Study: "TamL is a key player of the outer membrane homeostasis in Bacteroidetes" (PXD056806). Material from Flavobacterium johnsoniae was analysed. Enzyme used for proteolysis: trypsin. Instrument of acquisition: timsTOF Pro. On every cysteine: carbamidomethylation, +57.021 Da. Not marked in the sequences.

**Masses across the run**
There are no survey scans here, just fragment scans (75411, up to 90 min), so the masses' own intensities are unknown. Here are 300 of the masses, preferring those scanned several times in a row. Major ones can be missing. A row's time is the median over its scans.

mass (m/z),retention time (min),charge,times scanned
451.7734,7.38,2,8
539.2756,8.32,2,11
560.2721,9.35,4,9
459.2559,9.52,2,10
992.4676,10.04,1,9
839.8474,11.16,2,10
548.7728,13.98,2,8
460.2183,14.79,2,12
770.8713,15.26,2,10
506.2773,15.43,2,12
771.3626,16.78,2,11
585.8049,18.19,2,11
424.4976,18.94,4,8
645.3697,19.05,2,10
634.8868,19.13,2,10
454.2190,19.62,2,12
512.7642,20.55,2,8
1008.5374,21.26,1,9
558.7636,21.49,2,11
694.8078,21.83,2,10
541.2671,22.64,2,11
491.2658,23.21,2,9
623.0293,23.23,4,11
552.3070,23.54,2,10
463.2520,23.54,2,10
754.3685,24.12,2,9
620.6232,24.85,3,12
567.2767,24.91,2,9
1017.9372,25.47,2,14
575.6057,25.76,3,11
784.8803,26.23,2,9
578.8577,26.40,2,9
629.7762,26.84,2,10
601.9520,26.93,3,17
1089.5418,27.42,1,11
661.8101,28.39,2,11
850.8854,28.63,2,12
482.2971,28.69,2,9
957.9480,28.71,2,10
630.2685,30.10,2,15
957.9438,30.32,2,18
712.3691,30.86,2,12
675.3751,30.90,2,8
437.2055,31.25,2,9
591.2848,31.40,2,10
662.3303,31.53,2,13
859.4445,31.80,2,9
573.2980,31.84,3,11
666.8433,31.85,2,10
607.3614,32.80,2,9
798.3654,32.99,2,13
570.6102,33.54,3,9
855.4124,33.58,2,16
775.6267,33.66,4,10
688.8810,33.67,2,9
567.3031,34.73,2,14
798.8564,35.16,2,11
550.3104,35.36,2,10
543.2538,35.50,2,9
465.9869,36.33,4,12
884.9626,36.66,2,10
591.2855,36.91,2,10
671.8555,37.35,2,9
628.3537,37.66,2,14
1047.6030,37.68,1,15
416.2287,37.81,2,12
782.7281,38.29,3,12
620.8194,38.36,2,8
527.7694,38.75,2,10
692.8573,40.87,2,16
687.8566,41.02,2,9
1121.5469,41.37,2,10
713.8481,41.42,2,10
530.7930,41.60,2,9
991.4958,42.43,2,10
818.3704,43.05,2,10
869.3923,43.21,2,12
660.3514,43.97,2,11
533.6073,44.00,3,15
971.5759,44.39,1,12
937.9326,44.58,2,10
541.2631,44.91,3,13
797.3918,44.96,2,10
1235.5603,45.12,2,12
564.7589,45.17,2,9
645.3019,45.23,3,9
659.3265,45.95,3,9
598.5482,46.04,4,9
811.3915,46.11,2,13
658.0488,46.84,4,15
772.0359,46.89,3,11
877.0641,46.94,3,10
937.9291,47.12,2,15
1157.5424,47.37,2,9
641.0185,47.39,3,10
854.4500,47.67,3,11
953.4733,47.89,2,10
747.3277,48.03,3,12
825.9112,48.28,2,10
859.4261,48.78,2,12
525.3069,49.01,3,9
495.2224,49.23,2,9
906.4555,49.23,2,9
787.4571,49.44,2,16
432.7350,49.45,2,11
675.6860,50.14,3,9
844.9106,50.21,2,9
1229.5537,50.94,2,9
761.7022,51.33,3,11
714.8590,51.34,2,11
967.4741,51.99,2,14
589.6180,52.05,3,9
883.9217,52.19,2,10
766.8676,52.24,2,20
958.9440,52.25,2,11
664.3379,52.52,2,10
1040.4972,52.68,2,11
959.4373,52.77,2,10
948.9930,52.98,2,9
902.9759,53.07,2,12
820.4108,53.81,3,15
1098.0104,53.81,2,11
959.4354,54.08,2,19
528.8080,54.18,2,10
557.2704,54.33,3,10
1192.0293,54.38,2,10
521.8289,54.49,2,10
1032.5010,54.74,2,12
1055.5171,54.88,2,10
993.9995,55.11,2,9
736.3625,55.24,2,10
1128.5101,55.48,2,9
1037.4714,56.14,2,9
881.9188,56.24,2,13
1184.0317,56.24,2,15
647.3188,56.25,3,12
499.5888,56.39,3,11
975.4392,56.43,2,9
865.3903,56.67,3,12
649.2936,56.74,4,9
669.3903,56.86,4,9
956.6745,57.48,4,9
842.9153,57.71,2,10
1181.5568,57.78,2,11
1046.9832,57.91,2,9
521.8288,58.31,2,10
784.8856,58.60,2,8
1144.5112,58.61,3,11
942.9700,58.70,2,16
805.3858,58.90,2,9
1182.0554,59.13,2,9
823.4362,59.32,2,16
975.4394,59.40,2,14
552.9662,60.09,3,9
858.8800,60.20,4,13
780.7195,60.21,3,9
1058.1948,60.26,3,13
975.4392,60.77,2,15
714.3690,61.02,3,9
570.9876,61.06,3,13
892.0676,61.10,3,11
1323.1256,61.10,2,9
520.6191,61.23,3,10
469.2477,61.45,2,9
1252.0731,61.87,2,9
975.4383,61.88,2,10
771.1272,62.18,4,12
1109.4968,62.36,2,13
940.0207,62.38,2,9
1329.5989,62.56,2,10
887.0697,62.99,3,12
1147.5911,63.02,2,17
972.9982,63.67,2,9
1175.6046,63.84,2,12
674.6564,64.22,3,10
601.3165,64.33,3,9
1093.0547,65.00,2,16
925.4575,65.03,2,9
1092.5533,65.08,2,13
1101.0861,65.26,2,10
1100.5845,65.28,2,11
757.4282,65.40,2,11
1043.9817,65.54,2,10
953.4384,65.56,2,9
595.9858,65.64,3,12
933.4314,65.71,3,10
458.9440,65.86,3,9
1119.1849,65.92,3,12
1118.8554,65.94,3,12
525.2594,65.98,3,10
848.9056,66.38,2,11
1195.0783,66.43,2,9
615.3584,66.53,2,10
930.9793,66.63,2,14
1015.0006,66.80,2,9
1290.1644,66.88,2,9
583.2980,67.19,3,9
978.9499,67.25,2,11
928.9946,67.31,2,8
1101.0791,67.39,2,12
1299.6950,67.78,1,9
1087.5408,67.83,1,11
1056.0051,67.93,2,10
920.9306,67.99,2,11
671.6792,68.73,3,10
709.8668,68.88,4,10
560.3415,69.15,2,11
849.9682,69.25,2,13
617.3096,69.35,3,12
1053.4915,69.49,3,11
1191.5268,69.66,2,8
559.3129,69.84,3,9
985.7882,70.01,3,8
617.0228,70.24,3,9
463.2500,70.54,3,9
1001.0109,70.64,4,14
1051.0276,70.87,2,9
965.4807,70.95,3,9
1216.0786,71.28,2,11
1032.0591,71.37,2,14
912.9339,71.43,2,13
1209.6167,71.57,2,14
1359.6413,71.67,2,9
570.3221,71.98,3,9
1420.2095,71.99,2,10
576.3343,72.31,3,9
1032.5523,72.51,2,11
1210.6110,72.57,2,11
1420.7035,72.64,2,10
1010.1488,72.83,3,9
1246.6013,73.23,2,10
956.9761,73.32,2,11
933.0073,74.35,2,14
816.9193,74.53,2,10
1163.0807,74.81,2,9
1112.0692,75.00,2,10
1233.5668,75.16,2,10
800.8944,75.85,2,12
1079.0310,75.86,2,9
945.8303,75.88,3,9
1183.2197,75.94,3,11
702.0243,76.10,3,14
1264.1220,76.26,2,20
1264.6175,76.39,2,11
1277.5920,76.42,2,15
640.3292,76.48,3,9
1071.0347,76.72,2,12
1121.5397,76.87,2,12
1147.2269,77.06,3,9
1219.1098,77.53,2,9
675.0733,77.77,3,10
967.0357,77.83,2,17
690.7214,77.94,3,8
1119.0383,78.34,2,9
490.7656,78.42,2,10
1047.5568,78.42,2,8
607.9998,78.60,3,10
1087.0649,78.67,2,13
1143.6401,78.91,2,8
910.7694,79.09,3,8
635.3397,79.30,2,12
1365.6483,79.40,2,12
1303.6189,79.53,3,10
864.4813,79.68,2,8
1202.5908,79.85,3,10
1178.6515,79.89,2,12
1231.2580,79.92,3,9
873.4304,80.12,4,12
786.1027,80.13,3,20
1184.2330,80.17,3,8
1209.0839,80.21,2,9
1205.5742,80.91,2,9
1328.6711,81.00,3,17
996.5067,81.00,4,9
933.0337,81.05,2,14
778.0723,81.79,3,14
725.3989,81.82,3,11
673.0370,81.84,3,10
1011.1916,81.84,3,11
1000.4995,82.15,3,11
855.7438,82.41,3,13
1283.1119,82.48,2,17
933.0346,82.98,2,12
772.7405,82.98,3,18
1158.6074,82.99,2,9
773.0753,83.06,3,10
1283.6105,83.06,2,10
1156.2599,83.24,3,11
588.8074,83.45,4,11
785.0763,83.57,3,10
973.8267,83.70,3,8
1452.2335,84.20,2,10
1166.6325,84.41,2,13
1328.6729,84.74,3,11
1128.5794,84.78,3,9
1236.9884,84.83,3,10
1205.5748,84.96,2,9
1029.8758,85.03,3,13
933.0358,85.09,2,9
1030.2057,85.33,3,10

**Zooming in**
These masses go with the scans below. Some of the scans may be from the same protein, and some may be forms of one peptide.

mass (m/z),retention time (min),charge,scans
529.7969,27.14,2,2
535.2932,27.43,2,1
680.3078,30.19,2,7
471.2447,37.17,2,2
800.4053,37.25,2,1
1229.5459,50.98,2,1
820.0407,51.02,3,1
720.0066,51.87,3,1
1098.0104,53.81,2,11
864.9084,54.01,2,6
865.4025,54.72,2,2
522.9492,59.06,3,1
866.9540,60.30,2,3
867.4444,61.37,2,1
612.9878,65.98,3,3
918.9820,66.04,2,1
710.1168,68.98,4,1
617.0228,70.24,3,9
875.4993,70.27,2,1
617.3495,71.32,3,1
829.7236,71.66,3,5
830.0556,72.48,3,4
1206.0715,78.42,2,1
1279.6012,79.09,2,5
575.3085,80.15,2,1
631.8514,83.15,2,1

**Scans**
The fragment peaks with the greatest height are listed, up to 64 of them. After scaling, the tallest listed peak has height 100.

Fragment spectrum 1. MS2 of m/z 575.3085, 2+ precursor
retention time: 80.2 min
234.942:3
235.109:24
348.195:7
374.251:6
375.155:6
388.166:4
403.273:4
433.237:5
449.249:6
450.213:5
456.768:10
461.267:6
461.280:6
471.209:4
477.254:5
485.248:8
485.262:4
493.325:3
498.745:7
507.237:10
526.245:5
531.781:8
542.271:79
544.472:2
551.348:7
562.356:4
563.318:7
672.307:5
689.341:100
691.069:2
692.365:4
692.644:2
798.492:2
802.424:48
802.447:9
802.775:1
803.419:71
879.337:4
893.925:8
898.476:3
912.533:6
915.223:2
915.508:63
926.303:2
Leading candidate: SFLLFGFYR [0.99]
Source protein: TonB-dependent receptor, plug (Fjoh_0252, A5FND7)
Peak assignments: b2 at 235.11, b3 at 348.20, b4 at 461.28, y3 at 485.25, y4 at 542.27, y5-NH3 at 672.31, y5 at 689.34, y6 at 802.42, y7-NH3 at 898.48, y7 at 915.51

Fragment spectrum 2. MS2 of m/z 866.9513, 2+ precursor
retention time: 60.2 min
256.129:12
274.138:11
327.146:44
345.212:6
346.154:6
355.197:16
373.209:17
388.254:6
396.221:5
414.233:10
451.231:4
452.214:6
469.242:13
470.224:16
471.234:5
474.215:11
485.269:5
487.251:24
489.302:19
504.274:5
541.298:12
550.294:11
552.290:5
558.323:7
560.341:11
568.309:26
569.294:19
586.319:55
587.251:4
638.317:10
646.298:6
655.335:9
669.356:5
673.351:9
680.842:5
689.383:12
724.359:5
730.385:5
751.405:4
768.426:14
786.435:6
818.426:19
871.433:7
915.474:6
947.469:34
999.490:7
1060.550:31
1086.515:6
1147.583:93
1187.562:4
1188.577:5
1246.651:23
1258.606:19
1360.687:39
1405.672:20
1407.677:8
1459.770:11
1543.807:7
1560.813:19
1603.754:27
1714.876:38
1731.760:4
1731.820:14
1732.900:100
Leading candidate: TATVNVSLEEEATQLK [0.99]
Source protein: TonB-dependent receptor, plug (Fjoh_0252, A5FND7)
Peak assignments: b3-H2O at 256.13, b3 at 274.14, a4 at 345.21, b4-H2O at 355.20, b4 at 373.21, y3 at 388.25, internal-TVNV at 414.23, b5-H2O at 469.24, b5-NH3 at 470.22, b5 at 487.25, y4 at 489.30, a6 at 558.32, y5 at 560.34, b6-H2O at 568.31, b6-NH3 at 569.29, b6 at 586.32, b7-H2O at 655.34, b7 at 673.35, y6 at 689.38, y13++ at 730.39, b8-H2O at 768.43, b8 at 786.44, y7 at 818.43, b9 at 915.47, y8 at 947.47, y9 at 1060.55, y10 at 1147.58, y11 at 1246.65, y12 at 1360.69, y13 at 1459.77, y14 at 1560.81, parent at 1732.90

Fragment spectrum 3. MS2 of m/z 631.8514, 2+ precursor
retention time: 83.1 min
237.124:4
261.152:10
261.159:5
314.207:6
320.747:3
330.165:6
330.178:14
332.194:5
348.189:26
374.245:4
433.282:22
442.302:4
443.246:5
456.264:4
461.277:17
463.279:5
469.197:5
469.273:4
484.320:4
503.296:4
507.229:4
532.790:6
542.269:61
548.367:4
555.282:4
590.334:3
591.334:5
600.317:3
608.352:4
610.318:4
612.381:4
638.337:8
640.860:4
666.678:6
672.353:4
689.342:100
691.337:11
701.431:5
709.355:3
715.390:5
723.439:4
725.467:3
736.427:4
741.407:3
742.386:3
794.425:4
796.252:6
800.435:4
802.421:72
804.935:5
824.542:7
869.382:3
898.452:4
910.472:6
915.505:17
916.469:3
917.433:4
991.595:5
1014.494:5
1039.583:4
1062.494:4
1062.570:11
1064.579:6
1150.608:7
Against scan 1, the neutral mass is about 113.09 Da heavier. Shared peaks include that scan's y4, y5, y6 and y7. Moved by the same mass: that scan's b2 to 348.19 (b3 here), b3 to 461.28 (b4 here).
Leading candidate: LSFLLFGFYR [0.99]
Source protein: TonB-dependent receptor, plug (Fjoh_0252, A5FND7)
Peak assignments: internal-FL at 261.16, b3-H2O at 330.18, b3 at 348.19, internal-FLL at 374.25, a4 at 433.28, b4 at 461.28, y4 at 542.27, y5 at 689.34, y6 at 802.42, y7 at 915.51, y8 at 1062.57

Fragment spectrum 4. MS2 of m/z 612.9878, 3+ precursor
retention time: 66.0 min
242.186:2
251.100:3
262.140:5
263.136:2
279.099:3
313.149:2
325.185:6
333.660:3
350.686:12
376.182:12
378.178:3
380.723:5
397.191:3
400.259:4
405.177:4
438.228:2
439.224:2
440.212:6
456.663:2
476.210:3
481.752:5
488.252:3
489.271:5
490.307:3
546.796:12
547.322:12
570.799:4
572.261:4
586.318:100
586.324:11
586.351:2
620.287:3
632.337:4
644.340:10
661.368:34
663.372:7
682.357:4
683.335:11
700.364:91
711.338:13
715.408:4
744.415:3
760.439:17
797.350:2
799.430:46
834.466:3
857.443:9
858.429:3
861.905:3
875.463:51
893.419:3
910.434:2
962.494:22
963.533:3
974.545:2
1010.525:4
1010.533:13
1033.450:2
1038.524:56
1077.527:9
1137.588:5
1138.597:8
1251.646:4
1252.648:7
Leading candidate: KLGTFNVDYVNPLNDK [0.99]
Source protein: TonB-dependent receptor, plug (Fjoh_0252, A5FND7)
Peak assignments: b2 at 242.19, y2 at 262.14, internal-DY at 279.10, internal-NPL at 325.19, y6++ at 350.69, y3 at 376.18, b7++ at 380.72, b4 at 400.26, b8++ at 438.23, internal-PLND at 440.21, y8++ at 481.75, y4 at 489.27, b5 at 547.32, y5 at 586.32, b6-NH3 at 644.34, b6 at 661.37, y6-H2O at 682.36, y6-NH3 at 683.34, y6 at 700.36, b7 at 760.44, y7 at 799.43, b8-H2O at 857.44, b8-NH3 at 858.43, b8 at 875.46, y8 at 962.49, a9 at 1010.53, b9 at 1038.52, y9 at 1077.53, b10 at 1137.59, b11 at 1251.65

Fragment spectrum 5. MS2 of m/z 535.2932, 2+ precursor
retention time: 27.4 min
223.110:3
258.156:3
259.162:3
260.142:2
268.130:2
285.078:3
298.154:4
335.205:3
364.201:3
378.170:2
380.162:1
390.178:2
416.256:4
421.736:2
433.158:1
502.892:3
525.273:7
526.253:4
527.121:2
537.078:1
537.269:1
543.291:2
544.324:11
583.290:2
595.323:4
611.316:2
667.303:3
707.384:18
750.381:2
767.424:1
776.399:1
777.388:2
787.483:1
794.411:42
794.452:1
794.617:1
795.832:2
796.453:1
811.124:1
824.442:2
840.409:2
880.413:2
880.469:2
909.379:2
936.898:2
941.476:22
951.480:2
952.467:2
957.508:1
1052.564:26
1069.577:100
Leading candidate: KFSYQLGAR [0.99]
Source protein: TonB-dependent receptor, plug (Fjoh_0252, A5FND7)
Peak assignments: b2-H2O at 258.16, a3 at 335.21, y4 at 416.26, y5 at 544.32, y6 at 707.38, b6-NH3 at 750.38, y7-H2O at 776.40, y7-NH3 at 777.39, y7 at 794.41, b7 at 824.44, y8 at 941.48, parent at 1069.58

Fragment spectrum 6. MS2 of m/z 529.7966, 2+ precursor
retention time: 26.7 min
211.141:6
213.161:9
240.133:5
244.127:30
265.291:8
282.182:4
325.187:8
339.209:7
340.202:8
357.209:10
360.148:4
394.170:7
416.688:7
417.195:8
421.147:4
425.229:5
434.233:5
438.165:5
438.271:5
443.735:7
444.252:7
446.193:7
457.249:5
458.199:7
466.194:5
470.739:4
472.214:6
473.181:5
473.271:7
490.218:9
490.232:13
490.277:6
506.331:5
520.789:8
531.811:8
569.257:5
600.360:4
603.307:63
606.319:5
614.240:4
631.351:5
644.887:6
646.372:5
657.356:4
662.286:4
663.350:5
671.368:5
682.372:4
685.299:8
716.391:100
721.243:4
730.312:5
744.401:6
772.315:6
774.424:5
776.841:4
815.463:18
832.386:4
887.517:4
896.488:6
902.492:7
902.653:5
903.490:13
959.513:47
Leading candidate: VGSVILNDNK [0.99]
Source protein: TonB-dependent receptor, plug (Fjoh_0252, A5FND7)
Peak assignments: internal-VI at 213.16, b3 at 244.13, b4-H2O at 325.19, b5-H2O at 438.27, y4-H2O at 472.21, parent-H2O++ at 520.79, y5 at 603.31, y6 at 716.39, y7 at 815.46, y8 at 902.49, y9 at 959.51

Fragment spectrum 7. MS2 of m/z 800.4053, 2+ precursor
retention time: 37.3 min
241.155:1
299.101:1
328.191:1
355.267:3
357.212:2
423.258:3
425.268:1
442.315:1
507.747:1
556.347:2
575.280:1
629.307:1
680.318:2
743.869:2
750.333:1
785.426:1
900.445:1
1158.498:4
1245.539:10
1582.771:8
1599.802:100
Leading candidate: LKISNDNDNYLYK [0.99]
Source protein: TonB-dependent receptor, plug (Fjoh_0252, A5FND7)
Peak assignments: b3 at 355.27, y3 at 423.26, b4-NH3 at 425.27, b9++ at 507.75, b5 at 556.35, y12++ at 743.87, b7 at 785.43, b8 at 900.45, y9 at 1158.50, y10 at 1245.54, parent at 1599.80

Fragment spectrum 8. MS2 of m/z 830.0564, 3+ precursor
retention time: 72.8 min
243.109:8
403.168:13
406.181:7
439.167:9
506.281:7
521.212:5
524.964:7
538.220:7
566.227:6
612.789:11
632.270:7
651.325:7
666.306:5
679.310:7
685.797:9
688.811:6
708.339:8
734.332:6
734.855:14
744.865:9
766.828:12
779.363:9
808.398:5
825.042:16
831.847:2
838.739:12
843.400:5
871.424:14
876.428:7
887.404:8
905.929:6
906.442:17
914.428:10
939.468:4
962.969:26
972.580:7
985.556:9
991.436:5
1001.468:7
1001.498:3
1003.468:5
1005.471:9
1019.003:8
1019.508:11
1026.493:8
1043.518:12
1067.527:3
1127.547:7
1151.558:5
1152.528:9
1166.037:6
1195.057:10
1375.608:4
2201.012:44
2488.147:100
Leading candidate: VGMDYLINDHNTLSFYTNQNK as its M+1 isotope [0.60] / VGMDYLINDHN[Deamidated]TLSFYTNQNK [0.10]
A deamidated peptide is hard to tell from a heavier isotope of the unmodified one.
Source protein: TonB-dependent receptor, plug (Fjoh_0252, A5FND7), if the peptide is right
Peak assignments under the best match: b4 at 403.17, b5 at 566.23, b6 at 679.31, b8 at 906.44, y7 at 914.43, y8 at 1001.47, y19++ at 1166.04

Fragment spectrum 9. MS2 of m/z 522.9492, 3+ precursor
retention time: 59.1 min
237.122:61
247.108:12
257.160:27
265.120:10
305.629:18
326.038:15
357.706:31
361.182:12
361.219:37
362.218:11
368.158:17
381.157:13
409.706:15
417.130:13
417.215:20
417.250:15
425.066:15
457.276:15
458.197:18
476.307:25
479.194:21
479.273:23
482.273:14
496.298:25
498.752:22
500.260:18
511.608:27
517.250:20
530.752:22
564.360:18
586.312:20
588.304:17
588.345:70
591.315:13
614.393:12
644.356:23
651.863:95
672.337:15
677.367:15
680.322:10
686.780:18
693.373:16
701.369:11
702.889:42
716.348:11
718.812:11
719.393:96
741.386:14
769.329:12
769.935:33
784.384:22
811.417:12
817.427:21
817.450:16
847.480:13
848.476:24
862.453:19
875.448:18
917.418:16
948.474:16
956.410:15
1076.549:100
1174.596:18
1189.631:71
Leading candidate: YTLLDNKMNISVR [0.99]
Source protein: TonB-dependent receptor, plug (Fjoh_0252, A5FND7)
Peak assignments: a2 at 237.12, b2-H2O at 247.11, y2-NH3 at 257.16, b2 at 265.12, y3 at 361.22, y4-NH3 at 457.28, y10-H2O++ at 586.31, b5-H2O at 588.30, y5 at 588.35, y11++ at 651.86, y6-H2O at 701.37, y6 at 719.39, y7 at 847.48, y9 at 1076.55, y10 at 1189.63

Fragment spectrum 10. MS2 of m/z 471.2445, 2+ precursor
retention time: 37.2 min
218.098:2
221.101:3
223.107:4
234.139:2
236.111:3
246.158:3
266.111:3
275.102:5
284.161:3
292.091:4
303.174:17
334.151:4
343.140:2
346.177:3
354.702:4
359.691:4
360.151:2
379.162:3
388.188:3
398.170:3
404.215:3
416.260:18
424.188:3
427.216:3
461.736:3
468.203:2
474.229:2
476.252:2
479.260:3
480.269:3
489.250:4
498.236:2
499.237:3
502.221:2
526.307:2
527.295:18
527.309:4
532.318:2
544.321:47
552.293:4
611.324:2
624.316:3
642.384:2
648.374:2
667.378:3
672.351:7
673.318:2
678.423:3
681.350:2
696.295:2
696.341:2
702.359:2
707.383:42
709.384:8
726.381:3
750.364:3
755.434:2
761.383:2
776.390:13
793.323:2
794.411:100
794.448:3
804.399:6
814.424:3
Compared with scan 5, this peptide measures about 128.10 Da lighter. The peaks in common include scan 5's y4, y5, y6 and y7. Moved by the same mass: scan 5's b7 to 696.34 (b6 here).
Leading candidate: FSYQLGAR [0.99]
Source protein: TonB-dependent receptor, plug (Fjoh_0252, A5FND7)
Peak assignments: y2 at 246.16, y3 at 303.17, internal-SYQ at 379.16, b3 at 398.17, y4 at 416.26, y5-NH3 at 527.30, y5 at 544.32, b6 at 696.34, y6 at 707.38, y7-H2O at 776.39, y7 at 794.41

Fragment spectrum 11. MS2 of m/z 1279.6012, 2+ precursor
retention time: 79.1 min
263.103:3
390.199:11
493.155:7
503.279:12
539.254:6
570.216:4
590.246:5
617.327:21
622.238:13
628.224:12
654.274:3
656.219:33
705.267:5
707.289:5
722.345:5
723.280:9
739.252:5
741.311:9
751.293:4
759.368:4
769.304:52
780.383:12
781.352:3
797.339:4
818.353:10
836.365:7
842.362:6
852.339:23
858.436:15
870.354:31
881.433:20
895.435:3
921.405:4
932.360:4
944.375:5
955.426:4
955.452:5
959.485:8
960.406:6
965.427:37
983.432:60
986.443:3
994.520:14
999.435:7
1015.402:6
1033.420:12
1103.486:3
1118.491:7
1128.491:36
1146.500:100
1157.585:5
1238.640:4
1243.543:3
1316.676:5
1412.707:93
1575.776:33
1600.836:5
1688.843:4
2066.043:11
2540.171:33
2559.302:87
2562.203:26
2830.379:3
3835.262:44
Leading candidate: FDDDYITLYPSAYLTYNLNEK [0.99]
Source protein: TonB-dependent receptor, plug (Fjoh_0252, A5FND7)
Peak assignments: b2 at 263.10, y3 at 390.20, b4 at 493.16, y4 at 503.28, y5 at 617.33, a5 at 628.22, b5 at 656.22, a6 at 741.31, b6-H2O at 751.29, b6 at 769.30, y6 at 780.38, a7 at 842.36, b7-H2O at 852.34, b7 at 870.35, y7 at 881.43, b8-H2O at 965.43, b8 at 983.43, y8 at 994.52, b9-H2O at 1128.49, b9 at 1146.50, y9 at 1157.59, b10 at 1243.54, y12 at 1412.71, y13 at 1575.78, y14 at 1688.84, y17 at 2066.04

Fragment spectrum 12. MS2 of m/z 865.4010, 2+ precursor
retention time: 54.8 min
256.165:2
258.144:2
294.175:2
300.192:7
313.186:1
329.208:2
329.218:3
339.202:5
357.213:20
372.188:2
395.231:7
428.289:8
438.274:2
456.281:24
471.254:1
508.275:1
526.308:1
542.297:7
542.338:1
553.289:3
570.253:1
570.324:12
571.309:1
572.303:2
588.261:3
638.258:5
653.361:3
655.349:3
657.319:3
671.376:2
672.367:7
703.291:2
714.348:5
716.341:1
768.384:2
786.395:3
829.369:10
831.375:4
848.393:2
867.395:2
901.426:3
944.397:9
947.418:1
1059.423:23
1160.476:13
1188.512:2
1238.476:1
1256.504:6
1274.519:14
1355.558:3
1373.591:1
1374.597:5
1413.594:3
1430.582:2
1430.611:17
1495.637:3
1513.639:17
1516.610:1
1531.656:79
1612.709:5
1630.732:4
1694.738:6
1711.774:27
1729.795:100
Leading candidate: VVTGVNTDDN[Deamidated]GDFTFK [0.99]
Source protein: TonB-dependent receptor, plug (Fjoh_0252, A5FND7)
Peak assignments: internal-VTG at 258.14, b3 at 300.19, a4 at 329.22, b4-H2O at 339.20, b4 at 357.21, internal-TGVN at 372.19, y3 at 395.23, a5 at 428.29, b5-H2O at 438.27, b5 at 456.28, y4 at 542.30, b6-NH3 at 553.29, b6 at 570.32, b7-H2O at 653.36, y5 at 657.32, b7 at 671.38, y6 at 714.35, b8-H2O at 768.38, b8 at 786.40, y7 at 829.37, b9 at 901.43, y8 at 944.40, y9 at 1059.42, y10 at 1160.48, b12 at 1188.51, y11-H2O at 1256.50, y11 at 1274.52, y12-H2O at 1355.56, y12 at 1373.59, y13-NH3 at 1413.59, y13 at 1430.61, y14-H2O at 1513.64, y14 at 1531.66, y15-H2O at 1612.71, y15 at 1630.73, parent at 1729.80

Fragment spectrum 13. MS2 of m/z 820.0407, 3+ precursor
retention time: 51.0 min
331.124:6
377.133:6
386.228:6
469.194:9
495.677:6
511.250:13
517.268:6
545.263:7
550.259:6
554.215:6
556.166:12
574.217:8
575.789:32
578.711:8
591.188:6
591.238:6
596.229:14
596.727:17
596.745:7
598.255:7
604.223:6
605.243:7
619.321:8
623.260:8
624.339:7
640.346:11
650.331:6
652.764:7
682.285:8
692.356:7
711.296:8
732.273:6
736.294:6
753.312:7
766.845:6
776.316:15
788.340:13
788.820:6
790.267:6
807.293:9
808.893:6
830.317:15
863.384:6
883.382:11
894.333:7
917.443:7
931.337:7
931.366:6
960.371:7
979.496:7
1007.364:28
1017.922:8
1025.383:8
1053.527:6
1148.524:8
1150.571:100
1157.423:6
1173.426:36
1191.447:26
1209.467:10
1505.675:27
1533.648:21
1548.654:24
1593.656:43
Leading candidate: TDNDYNTSNPSVPTAEQISNYK [0.90]
Source protein: TonB-dependent receptor, plug (Fjoh_0252, A5FND7)
Peak assignments: b3 at 331.12, y4 at 511.25, y10++ at 575.79, y5 at 624.34, y15-H2O++ at 808.89, b9-H2O at 1007.36, b9 at 1025.38, y9 at 1053.53, y10 at 1150.57, b11-H2O at 1191.45, b11 at 1209.47

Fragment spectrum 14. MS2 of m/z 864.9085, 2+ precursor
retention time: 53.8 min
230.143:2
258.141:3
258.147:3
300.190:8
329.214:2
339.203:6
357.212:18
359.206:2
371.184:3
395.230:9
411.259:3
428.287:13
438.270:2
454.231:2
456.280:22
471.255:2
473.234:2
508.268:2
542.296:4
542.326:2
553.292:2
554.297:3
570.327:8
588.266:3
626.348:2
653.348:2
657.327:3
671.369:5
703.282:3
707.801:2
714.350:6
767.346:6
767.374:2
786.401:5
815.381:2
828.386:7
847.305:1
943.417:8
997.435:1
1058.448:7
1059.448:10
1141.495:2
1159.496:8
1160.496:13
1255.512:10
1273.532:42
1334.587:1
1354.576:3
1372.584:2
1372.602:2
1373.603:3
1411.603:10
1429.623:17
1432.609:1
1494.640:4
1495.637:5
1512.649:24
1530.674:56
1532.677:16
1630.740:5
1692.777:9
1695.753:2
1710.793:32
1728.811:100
Relative to scan 12, this peptide measures about 0.98 Da lighter. The peaks in common include that scan's b5, b6, b7, b8, y3, y4, y5 and y6. Moved by the same mass: scan 12's y7 to 828.39, y8 to 943.42, y9 to 1058.45, y10 to 1159.50, y11 to 1273.53.
Leading candidate: VVTGVNTDDNGDFTFK [0.99]
Source protein: TonB-dependent receptor, plug (Fjoh_0252, A5FND7)
Peak assignments: internal-VTG at 258.15, b3 at 300.19, b4-H2O at 339.20, b4 at 357.21, y3 at 395.23, a5 at 428.29, b5-H2O at 438.27, b5 at 456.28, y4 at 542.30, a6 at 542.33, b6-NH3 at 553.29, b6 at 570.33, y5 at 657.33, b7 at 671.37, y6 at 714.35, b8 at 786.40, y15++ at 815.38, y7 at 828.39, y8 at 943.42, y9 at 1058.45, y10-H2O at 1141.50, y10 at 1159.50, y11-H2O at 1255.51, y11 at 1273.53, b13 at 1334.59, y12-H2O at 1354.58, y12 at 1372.60, y12 13C at 1373.60, y13-H2O at 1411.60, y13 at 1429.62, y14-H2O at 1512.65, y14 at 1530.67, parent at 1728.81

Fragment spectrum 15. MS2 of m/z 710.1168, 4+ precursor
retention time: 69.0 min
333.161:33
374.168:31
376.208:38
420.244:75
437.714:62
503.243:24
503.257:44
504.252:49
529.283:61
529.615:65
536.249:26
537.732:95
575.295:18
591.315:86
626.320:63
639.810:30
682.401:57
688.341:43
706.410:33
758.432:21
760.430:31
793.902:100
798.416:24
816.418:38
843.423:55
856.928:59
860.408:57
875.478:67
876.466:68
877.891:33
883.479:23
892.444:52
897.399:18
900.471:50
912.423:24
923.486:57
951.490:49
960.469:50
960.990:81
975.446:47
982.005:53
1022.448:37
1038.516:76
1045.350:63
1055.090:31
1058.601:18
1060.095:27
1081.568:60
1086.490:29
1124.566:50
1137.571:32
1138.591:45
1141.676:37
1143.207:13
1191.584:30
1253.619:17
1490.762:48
Leading candidate: KLGTFNVDYVNPLNDKTTLEAGAEAR as its M+1 isotope [0.40] / KLGTFNVDYVNPLN[Deamidated]DKTTLEAGAEAR [0.25]
A deamidated peptide is hard to tell from a heavier isotope of the unmodified one.
Source protein: TonB-dependent receptor, plug (Fjoh_0252, A5FND7), if the peptide is right
Peak assignments under the best match: y5 at 503.26, y15+++ at 529.28, y15+++ 13C at 529.62, b11++ at 626.32, y13++ at 688.34, b7 at 760.43, y8-H2O at 798.42, y8 at 816.42, b17-H2O++ at 951.49, b9 at 1038.52

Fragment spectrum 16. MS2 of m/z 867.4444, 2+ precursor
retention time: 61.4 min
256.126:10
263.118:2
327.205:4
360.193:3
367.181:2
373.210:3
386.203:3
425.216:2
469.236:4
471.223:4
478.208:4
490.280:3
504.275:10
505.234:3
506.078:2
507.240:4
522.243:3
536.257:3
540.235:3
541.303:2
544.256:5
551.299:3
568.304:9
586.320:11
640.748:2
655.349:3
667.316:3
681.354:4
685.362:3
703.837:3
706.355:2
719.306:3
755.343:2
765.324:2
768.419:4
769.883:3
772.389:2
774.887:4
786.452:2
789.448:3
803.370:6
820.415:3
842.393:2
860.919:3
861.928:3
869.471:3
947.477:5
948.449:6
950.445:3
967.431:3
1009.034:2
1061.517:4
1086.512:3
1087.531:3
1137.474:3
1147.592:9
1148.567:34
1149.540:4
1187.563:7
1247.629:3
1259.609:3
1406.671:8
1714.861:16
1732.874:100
Compared with scan 2, this peptide measures about 0.99 Da heavier. The peaks in common include that scan's b4 and b6. Moved by the same mass: that scan's y4 to 490.28, y8 to 948.45, y9 to 1061.52, y10 to 1148.57, y11 to 1247.63.
Leading candidate: TATVNVSLEEEATQ[Deamidated]LK [0.85]
Source protein: TonB-dependent receptor, plug (Fjoh_0252, A5FND7)
Peak assignments: b3-H2O at 256.13, b4 at 373.21, internal-ATVN at 386.20, b5-H2O at 469.24, y4 at 490.28, b6-H2O at 568.30, b6 at 586.32, b7-H2O at 655.35, y12++ at 681.35, b8-H2O at 768.42, y14-H2O++ at 772.39, y8 at 948.45, y9 at 1061.52, y10 at 1148.57, y11 at 1247.63

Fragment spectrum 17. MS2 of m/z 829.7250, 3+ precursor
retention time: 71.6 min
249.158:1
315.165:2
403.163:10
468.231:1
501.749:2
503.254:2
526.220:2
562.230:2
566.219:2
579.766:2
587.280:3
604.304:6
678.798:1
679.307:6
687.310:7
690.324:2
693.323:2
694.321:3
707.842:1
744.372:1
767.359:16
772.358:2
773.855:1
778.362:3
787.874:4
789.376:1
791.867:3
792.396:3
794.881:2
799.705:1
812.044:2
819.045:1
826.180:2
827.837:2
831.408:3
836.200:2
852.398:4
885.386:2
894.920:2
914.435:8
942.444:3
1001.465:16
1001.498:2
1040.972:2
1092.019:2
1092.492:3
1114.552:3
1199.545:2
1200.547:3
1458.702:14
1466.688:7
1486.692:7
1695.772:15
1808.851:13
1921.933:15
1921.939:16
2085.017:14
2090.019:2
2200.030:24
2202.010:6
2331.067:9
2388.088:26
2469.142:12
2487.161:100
Leading candidate: VGMDYLINDHNTLSFYTNQNK [0.99]
Source protein: TonB-dependent receptor, plug (Fjoh_0252, A5FND7)
Peak assignments: b4 at 403.16, y4 at 503.25, b5 at 566.22, b10++ at 579.77, y5-NH3 at 587.28, y5 at 604.30, b12-NH3++ at 678.80, b6 at 679.31, b12++ at 687.31, y6 at 767.36, b14-H2O++ at 778.36, b7 at 792.40, b15-NH3++ at 852.40, y7 at 914.44, b16++ at 942.44, y8 at 1001.47, b18-H2O++ at 1040.97, y9 at 1114.55, a13 at 1458.70, y12 at 1466.69, b13 at 1486.69, y14 at 1695.77, y15 at 1808.85, y16 at 1921.94, y17 at 2085.02, y18 at 2200.03, y19 at 2331.07, y20 at 2388.09, parent at 2487.16

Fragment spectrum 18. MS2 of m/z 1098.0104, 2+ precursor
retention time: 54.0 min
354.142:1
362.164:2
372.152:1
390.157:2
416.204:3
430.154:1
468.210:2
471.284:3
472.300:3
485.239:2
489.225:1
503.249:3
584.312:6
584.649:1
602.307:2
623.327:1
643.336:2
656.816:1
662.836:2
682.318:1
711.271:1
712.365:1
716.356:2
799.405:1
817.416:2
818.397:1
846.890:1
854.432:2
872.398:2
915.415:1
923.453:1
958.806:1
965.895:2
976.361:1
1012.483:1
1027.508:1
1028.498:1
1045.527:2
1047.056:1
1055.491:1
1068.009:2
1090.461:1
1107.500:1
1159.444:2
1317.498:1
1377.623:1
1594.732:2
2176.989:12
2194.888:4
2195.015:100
Leading candidate: SSGTGIVNTDIDYNN[Deamidated]GDPNIK [0.75] / SSGTGIVNTDIDYN[Deamidated]NGDPNIK [0.10]
The peaks do not settle the modification site.
Source protein: TonB-dependent receptor, plug (Fjoh_0252, A5FND7)
Peak assignments under the best match: a5 at 362.16, b5-H2O at 372.15, b5 at 390.16, y4 at 471.28, b6-H2O at 485.24, b6 at 503.25, b7-H2O at 584.31, b7 at 602.31, y6 at 643.34, b8 at 716.36, b9-H2O at 799.41, b9 at 817.42, y15++ at 846.89, y8 at 872.40, b10-NH3 at 915.42, b11-H2O at 1027.51, b11-NH3 at 1028.50, b11 at 1045.53

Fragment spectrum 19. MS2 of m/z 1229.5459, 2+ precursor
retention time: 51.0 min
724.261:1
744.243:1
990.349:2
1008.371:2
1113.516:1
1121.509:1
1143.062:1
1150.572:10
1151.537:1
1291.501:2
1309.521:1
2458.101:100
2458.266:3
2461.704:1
Leading candidate: TDNDYNTSNPSVPTAEQISNYK [0.60]
Source protein: TonB-dependent receptor, plug (Fjoh_0252, A5FND7), if the peptide is right
Peak assignments: b9-NH3 at 1008.37, y20++ at 1121.51, y10 at 1150.57, b12-NH3 at 1291.50, parent at 2458.10

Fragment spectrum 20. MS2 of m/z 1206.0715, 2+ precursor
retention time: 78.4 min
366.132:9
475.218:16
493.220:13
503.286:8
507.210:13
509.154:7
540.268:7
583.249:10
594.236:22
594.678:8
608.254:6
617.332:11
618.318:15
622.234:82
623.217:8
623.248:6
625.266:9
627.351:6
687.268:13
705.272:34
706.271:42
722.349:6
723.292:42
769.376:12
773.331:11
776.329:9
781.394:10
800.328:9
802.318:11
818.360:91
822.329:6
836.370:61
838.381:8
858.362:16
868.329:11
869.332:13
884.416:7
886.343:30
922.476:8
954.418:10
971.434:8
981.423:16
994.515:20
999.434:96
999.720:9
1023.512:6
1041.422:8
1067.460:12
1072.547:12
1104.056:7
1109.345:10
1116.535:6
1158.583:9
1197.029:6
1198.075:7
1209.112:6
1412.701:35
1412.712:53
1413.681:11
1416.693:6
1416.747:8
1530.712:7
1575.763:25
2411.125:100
Compared with scan 11, this peptide measures about 147.06 Da lighter. Shared peaks include that scan's y4, y5, y8, y12 and y13. Shifted by that mass: that scan's b5 to 509.15 (b4 here), b6 to 622.23 (b5 here), b7 to 723.29 (b6 here), b8 to 836.37 (b7 here), b9 to 999.43 (b8 here).
Leading candidate: DDDYITLYPSAYLTYNLNEK [0.90]
Source protein: TonB-dependent receptor, plug (Fjoh_0252, A5FND7)
Peak assignments: y4 at 503.29, internal-DDYI at 507.21, b4 at 509.15, y5 at 617.33, b5 at 622.23, b6-H2O at 705.27, b6 at 723.29, b7-H2O at 818.36, b7 at 836.37, a8 at 971.43, b8-H2O at 981.42, y8 at 994.52, b8 at 999.43, y12 at 1412.70, b13 at 1530.71, y13 at 1575.76, parent at 2411.13

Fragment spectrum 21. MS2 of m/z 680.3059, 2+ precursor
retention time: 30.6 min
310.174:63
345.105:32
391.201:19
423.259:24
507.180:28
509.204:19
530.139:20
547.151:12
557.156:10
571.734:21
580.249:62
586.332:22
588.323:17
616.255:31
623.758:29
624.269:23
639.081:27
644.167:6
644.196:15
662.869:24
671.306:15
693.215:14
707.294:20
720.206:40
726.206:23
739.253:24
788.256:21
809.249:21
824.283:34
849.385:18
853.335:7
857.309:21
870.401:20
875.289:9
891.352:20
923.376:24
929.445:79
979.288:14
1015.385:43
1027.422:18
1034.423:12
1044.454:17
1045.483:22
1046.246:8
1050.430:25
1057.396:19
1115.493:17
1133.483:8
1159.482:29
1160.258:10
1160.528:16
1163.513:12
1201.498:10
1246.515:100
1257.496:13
Leading candidate: ISN[Deamidated]DNDNYLYK [0.98]
Source protein: TonB-dependent receptor, plug (Fjoh_0252, A5FND7)
Peak assignments: y2 at 310.17, y3 at 423.26, internal-NDNY at 507.18, y9-NH3++ at 571.73, y9++ at 580.25, y10++ at 623.76, parent-H2O++ at 671.31, y7 at 929.45, y8-NH3 at 1027.42, y8 at 1044.45, b9 at 1050.43, y9 at 1159.48, y10 at 1246.52

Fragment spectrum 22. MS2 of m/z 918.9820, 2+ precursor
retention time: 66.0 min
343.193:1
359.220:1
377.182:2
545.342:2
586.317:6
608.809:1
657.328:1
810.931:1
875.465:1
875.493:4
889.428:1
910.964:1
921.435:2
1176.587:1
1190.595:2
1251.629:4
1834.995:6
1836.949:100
The same neutral mass as scan 4, at another charge and at about the same time. The peaks in common include scan 4's b8, b11 and y5.
Leading candidate: KLGTFNVDYVNPLNDK [0.60]
Source protein: TonB-dependent receptor, plug (Fjoh_0252, A5FND7), if the peptide is right
Peak assignments: y5 at 586.32, b8 at 875.47, y10 at 1176.59, b11 at 1251.63, parent at 1836.95

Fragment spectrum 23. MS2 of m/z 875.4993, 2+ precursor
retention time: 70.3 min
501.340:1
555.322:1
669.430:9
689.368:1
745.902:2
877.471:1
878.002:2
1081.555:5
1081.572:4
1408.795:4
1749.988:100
Leading candidate: LIDGRPSNIDPAQLLK [0.90]
Source protein: TonB-dependent receptor, plug (Fjoh_0252, A5FND7)
Peak assignments: y4 at 501.34, b5 at 555.32, y6 at 669.43, b13++ at 689.37, b14++ at 745.90, b10 at 1081.57, y13 at 1408.80, parent at 1749.99

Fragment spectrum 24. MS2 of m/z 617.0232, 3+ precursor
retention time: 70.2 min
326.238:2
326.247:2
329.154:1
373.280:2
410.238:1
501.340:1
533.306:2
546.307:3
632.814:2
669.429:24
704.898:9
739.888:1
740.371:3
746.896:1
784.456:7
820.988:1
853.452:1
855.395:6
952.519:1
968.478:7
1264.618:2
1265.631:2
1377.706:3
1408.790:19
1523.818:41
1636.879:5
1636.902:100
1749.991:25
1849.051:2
Against scan 23, this peptide measures about 99.06 Da heavier. Recurring here: scan 23's y4, y6 and y13.
Leading candidate: VLIDGRPSNIDPAQLLK [0.99]
Source protein: TonB-dependent receptor, plug (Fjoh_0252, A5FND7)
Peak assignments: b3 at 326.25, internal-DGR at 329.15, y3 at 373.28, internal-PAQL at 410.24, y4 at 501.34, b10++ at 533.31, y15+++ at 546.31, y6 at 669.43, y13++ at 704.90, y7 at 784.46, b9 at 952.52, y13 at 1408.79, y14 at 1523.82, y15 at 1636.90, y16 at 1749.99, parent at 1849.05

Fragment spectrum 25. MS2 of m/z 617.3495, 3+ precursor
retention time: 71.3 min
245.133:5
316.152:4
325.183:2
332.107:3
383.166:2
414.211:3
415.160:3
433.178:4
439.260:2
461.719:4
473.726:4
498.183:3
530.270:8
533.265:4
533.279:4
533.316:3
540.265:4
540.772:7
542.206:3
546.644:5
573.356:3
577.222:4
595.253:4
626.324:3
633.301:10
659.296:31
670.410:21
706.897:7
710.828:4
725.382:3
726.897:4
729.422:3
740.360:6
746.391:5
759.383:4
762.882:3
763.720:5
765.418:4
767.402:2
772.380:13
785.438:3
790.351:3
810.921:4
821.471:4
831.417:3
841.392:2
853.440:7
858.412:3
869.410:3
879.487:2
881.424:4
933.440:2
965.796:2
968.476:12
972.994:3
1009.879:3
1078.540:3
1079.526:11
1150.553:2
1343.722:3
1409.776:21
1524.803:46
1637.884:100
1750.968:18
Leading candidate: unassigned

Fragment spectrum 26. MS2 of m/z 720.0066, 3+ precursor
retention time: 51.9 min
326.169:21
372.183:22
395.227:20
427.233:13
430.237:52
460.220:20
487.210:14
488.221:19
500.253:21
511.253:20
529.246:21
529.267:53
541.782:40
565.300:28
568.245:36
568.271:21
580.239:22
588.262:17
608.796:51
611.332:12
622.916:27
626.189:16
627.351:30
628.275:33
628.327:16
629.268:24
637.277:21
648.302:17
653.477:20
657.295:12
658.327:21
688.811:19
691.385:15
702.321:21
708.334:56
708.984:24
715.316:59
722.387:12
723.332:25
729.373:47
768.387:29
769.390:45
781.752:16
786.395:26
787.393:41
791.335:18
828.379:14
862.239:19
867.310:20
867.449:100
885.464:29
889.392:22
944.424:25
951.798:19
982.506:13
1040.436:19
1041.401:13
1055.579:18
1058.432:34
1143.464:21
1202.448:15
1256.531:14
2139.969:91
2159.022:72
Compared with scan 14, this peptide measures about 429.20 Da heavier. Shared peaks include scan 14's y3, y7 and y9. Shifted by that mass: scan 14's b3 to 729.37 (b7 here), b4 to 786.40 (b8 here), b5 to 885.46 (b9 here).
Leading candidate: EN[Deamidated]GKVVTGVNTDDNGDFTFK [0.85]
Source protein: TonB-dependent receptor, plug (Fjoh_0252, A5FND7)
Peak assignments: internal-TGVN at 372.18, y3 at 395.23, b10++ at 500.25, b5-H2O at 511.25, b5 at 529.27, b11-H2O++ at 541.78, y10++ at 580.24, y11-H2O++ at 628.28, b6 at 628.33, y11++ at 637.28, b13-NH3++ at 657.30, y13++ at 715.32, b7 at 729.37, b8-H2O at 768.39, b8 at 786.40, y7 at 828.38, b9-H2O at 867.45, b9 at 885.46, y9-H2O at 1040.44, y9-NH3 at 1041.40, y9 at 1058.43, y11-NH3 at 1256.53

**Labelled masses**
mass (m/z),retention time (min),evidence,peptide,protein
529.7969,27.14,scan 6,VGSVILNDNK,"TonB-dependent receptor, plug (A5FND7)"
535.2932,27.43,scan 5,KFSYQLGAR,"TonB-dependent receptor, plug (A5FND7)"
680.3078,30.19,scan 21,ISN[Deamidated]DNDNYLYK,"TonB-dependent receptor, plug (A5FND7)"
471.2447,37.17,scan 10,FSYQLGAR,"TonB-dependent receptor, plug (A5FND7)"
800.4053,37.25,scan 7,LKISNDNDNYLYK,"TonB-dependent receptor, plug (A5FND7)"
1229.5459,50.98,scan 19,TDNDYNTSNPSVPTAEQISNYK (uncertain),"TonB-dependent receptor, plug (A5FND7), if the peptide is right"
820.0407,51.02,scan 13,TDNDYNTSNPSVPTAEQISNYK,"TonB-dependent receptor, plug (A5FND7)"
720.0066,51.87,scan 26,EN[Deamidated]GKVVTGVNTDDNGDFTFK,"TonB-dependent receptor, plug (A5FND7)"
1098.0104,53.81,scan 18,SSGTGIVNTDIDYNN[Deamidated]GDPNIK (site uncertain),"TonB-dependent receptor, plug (A5FND7)"
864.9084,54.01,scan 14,VVTGVNTDDNGDFTFK,"TonB-dependent receptor, plug (A5FND7)"
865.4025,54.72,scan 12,VVTGVNTDDN[Deamidated]GDFTFK,"TonB-dependent receptor, plug (A5FND7)"
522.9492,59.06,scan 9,YTLLDNKMNISVR,"TonB-dependent receptor, plug (A5FND7)"
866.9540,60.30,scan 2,TATVNVSLEEEATQLK,"TonB-dependent receptor, plug (A5FND7)"
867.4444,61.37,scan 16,TATVNVSLEEEATQ[Deamidated]LK,"TonB-dependent receptor, plug (A5FND7)"
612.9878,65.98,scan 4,KLGTFNVDYVNPLNDK,"TonB-dependent receptor, plug (A5FND7)"
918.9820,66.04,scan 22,KLGTFNVDYVNPLNDK (uncertain),"TonB-dependent receptor, plug (A5FND7), if the peptide is right"
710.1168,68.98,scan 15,KLGTFNVDYVNPLNDKTTLEAGAEAR as its M+1 isotope (only a guess),"TonB-dependent receptor, plug (A5FND7), if the peptide is right"
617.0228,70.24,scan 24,VLIDGRPSNIDPAQLLK,"TonB-dependent receptor, plug (A5FND7)"
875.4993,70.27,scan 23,LIDGRPSNIDPAQLLK,"TonB-dependent receptor, plug (A5FND7)"
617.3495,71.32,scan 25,unknown,-
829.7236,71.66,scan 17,VGMDYLINDHNTLSFYTNQNK,"TonB-dependent receptor, plug (A5FND7)"
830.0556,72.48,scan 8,VGMDYLINDHNTLSFYTNQNK as its M+1 isotope (uncertain),"TonB-dependent receptor, plug (A5FND7), if the peptide is right"
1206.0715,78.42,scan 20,DDDYITLYPSAYLTYNLNEK,"TonB-dependent receptor, plug (A5FND7)"
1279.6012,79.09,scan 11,FDDDYITLYPSAYLTYNLNEK,"TonB-dependent receptor, plug (A5FND7)"
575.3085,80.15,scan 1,SFLLFGFYR,"TonB-dependent receptor, plug (A5FND7)"
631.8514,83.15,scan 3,LSFLLFGFYR,"TonB-dependent receptor, plug (A5FND7)"

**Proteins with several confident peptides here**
- Scans 1, 2, 3, 4, 5, 6, 7, 9, 10, 11, 12, 13, 14, 16, 17, 18, 20, 21, 23, 24 and 26: 19 peptides of TonB-dependent receptor, plug (Fjoh_0252, A5FND7). These scans cover residues 47-66, 86-95, 97-112, 173-189, 289-343, 417-432, 446-467, 485-493, 510-530, 698-707 and 729-741 of its 805 residues. Scans 8, 15, 19 and 22 may belong here too.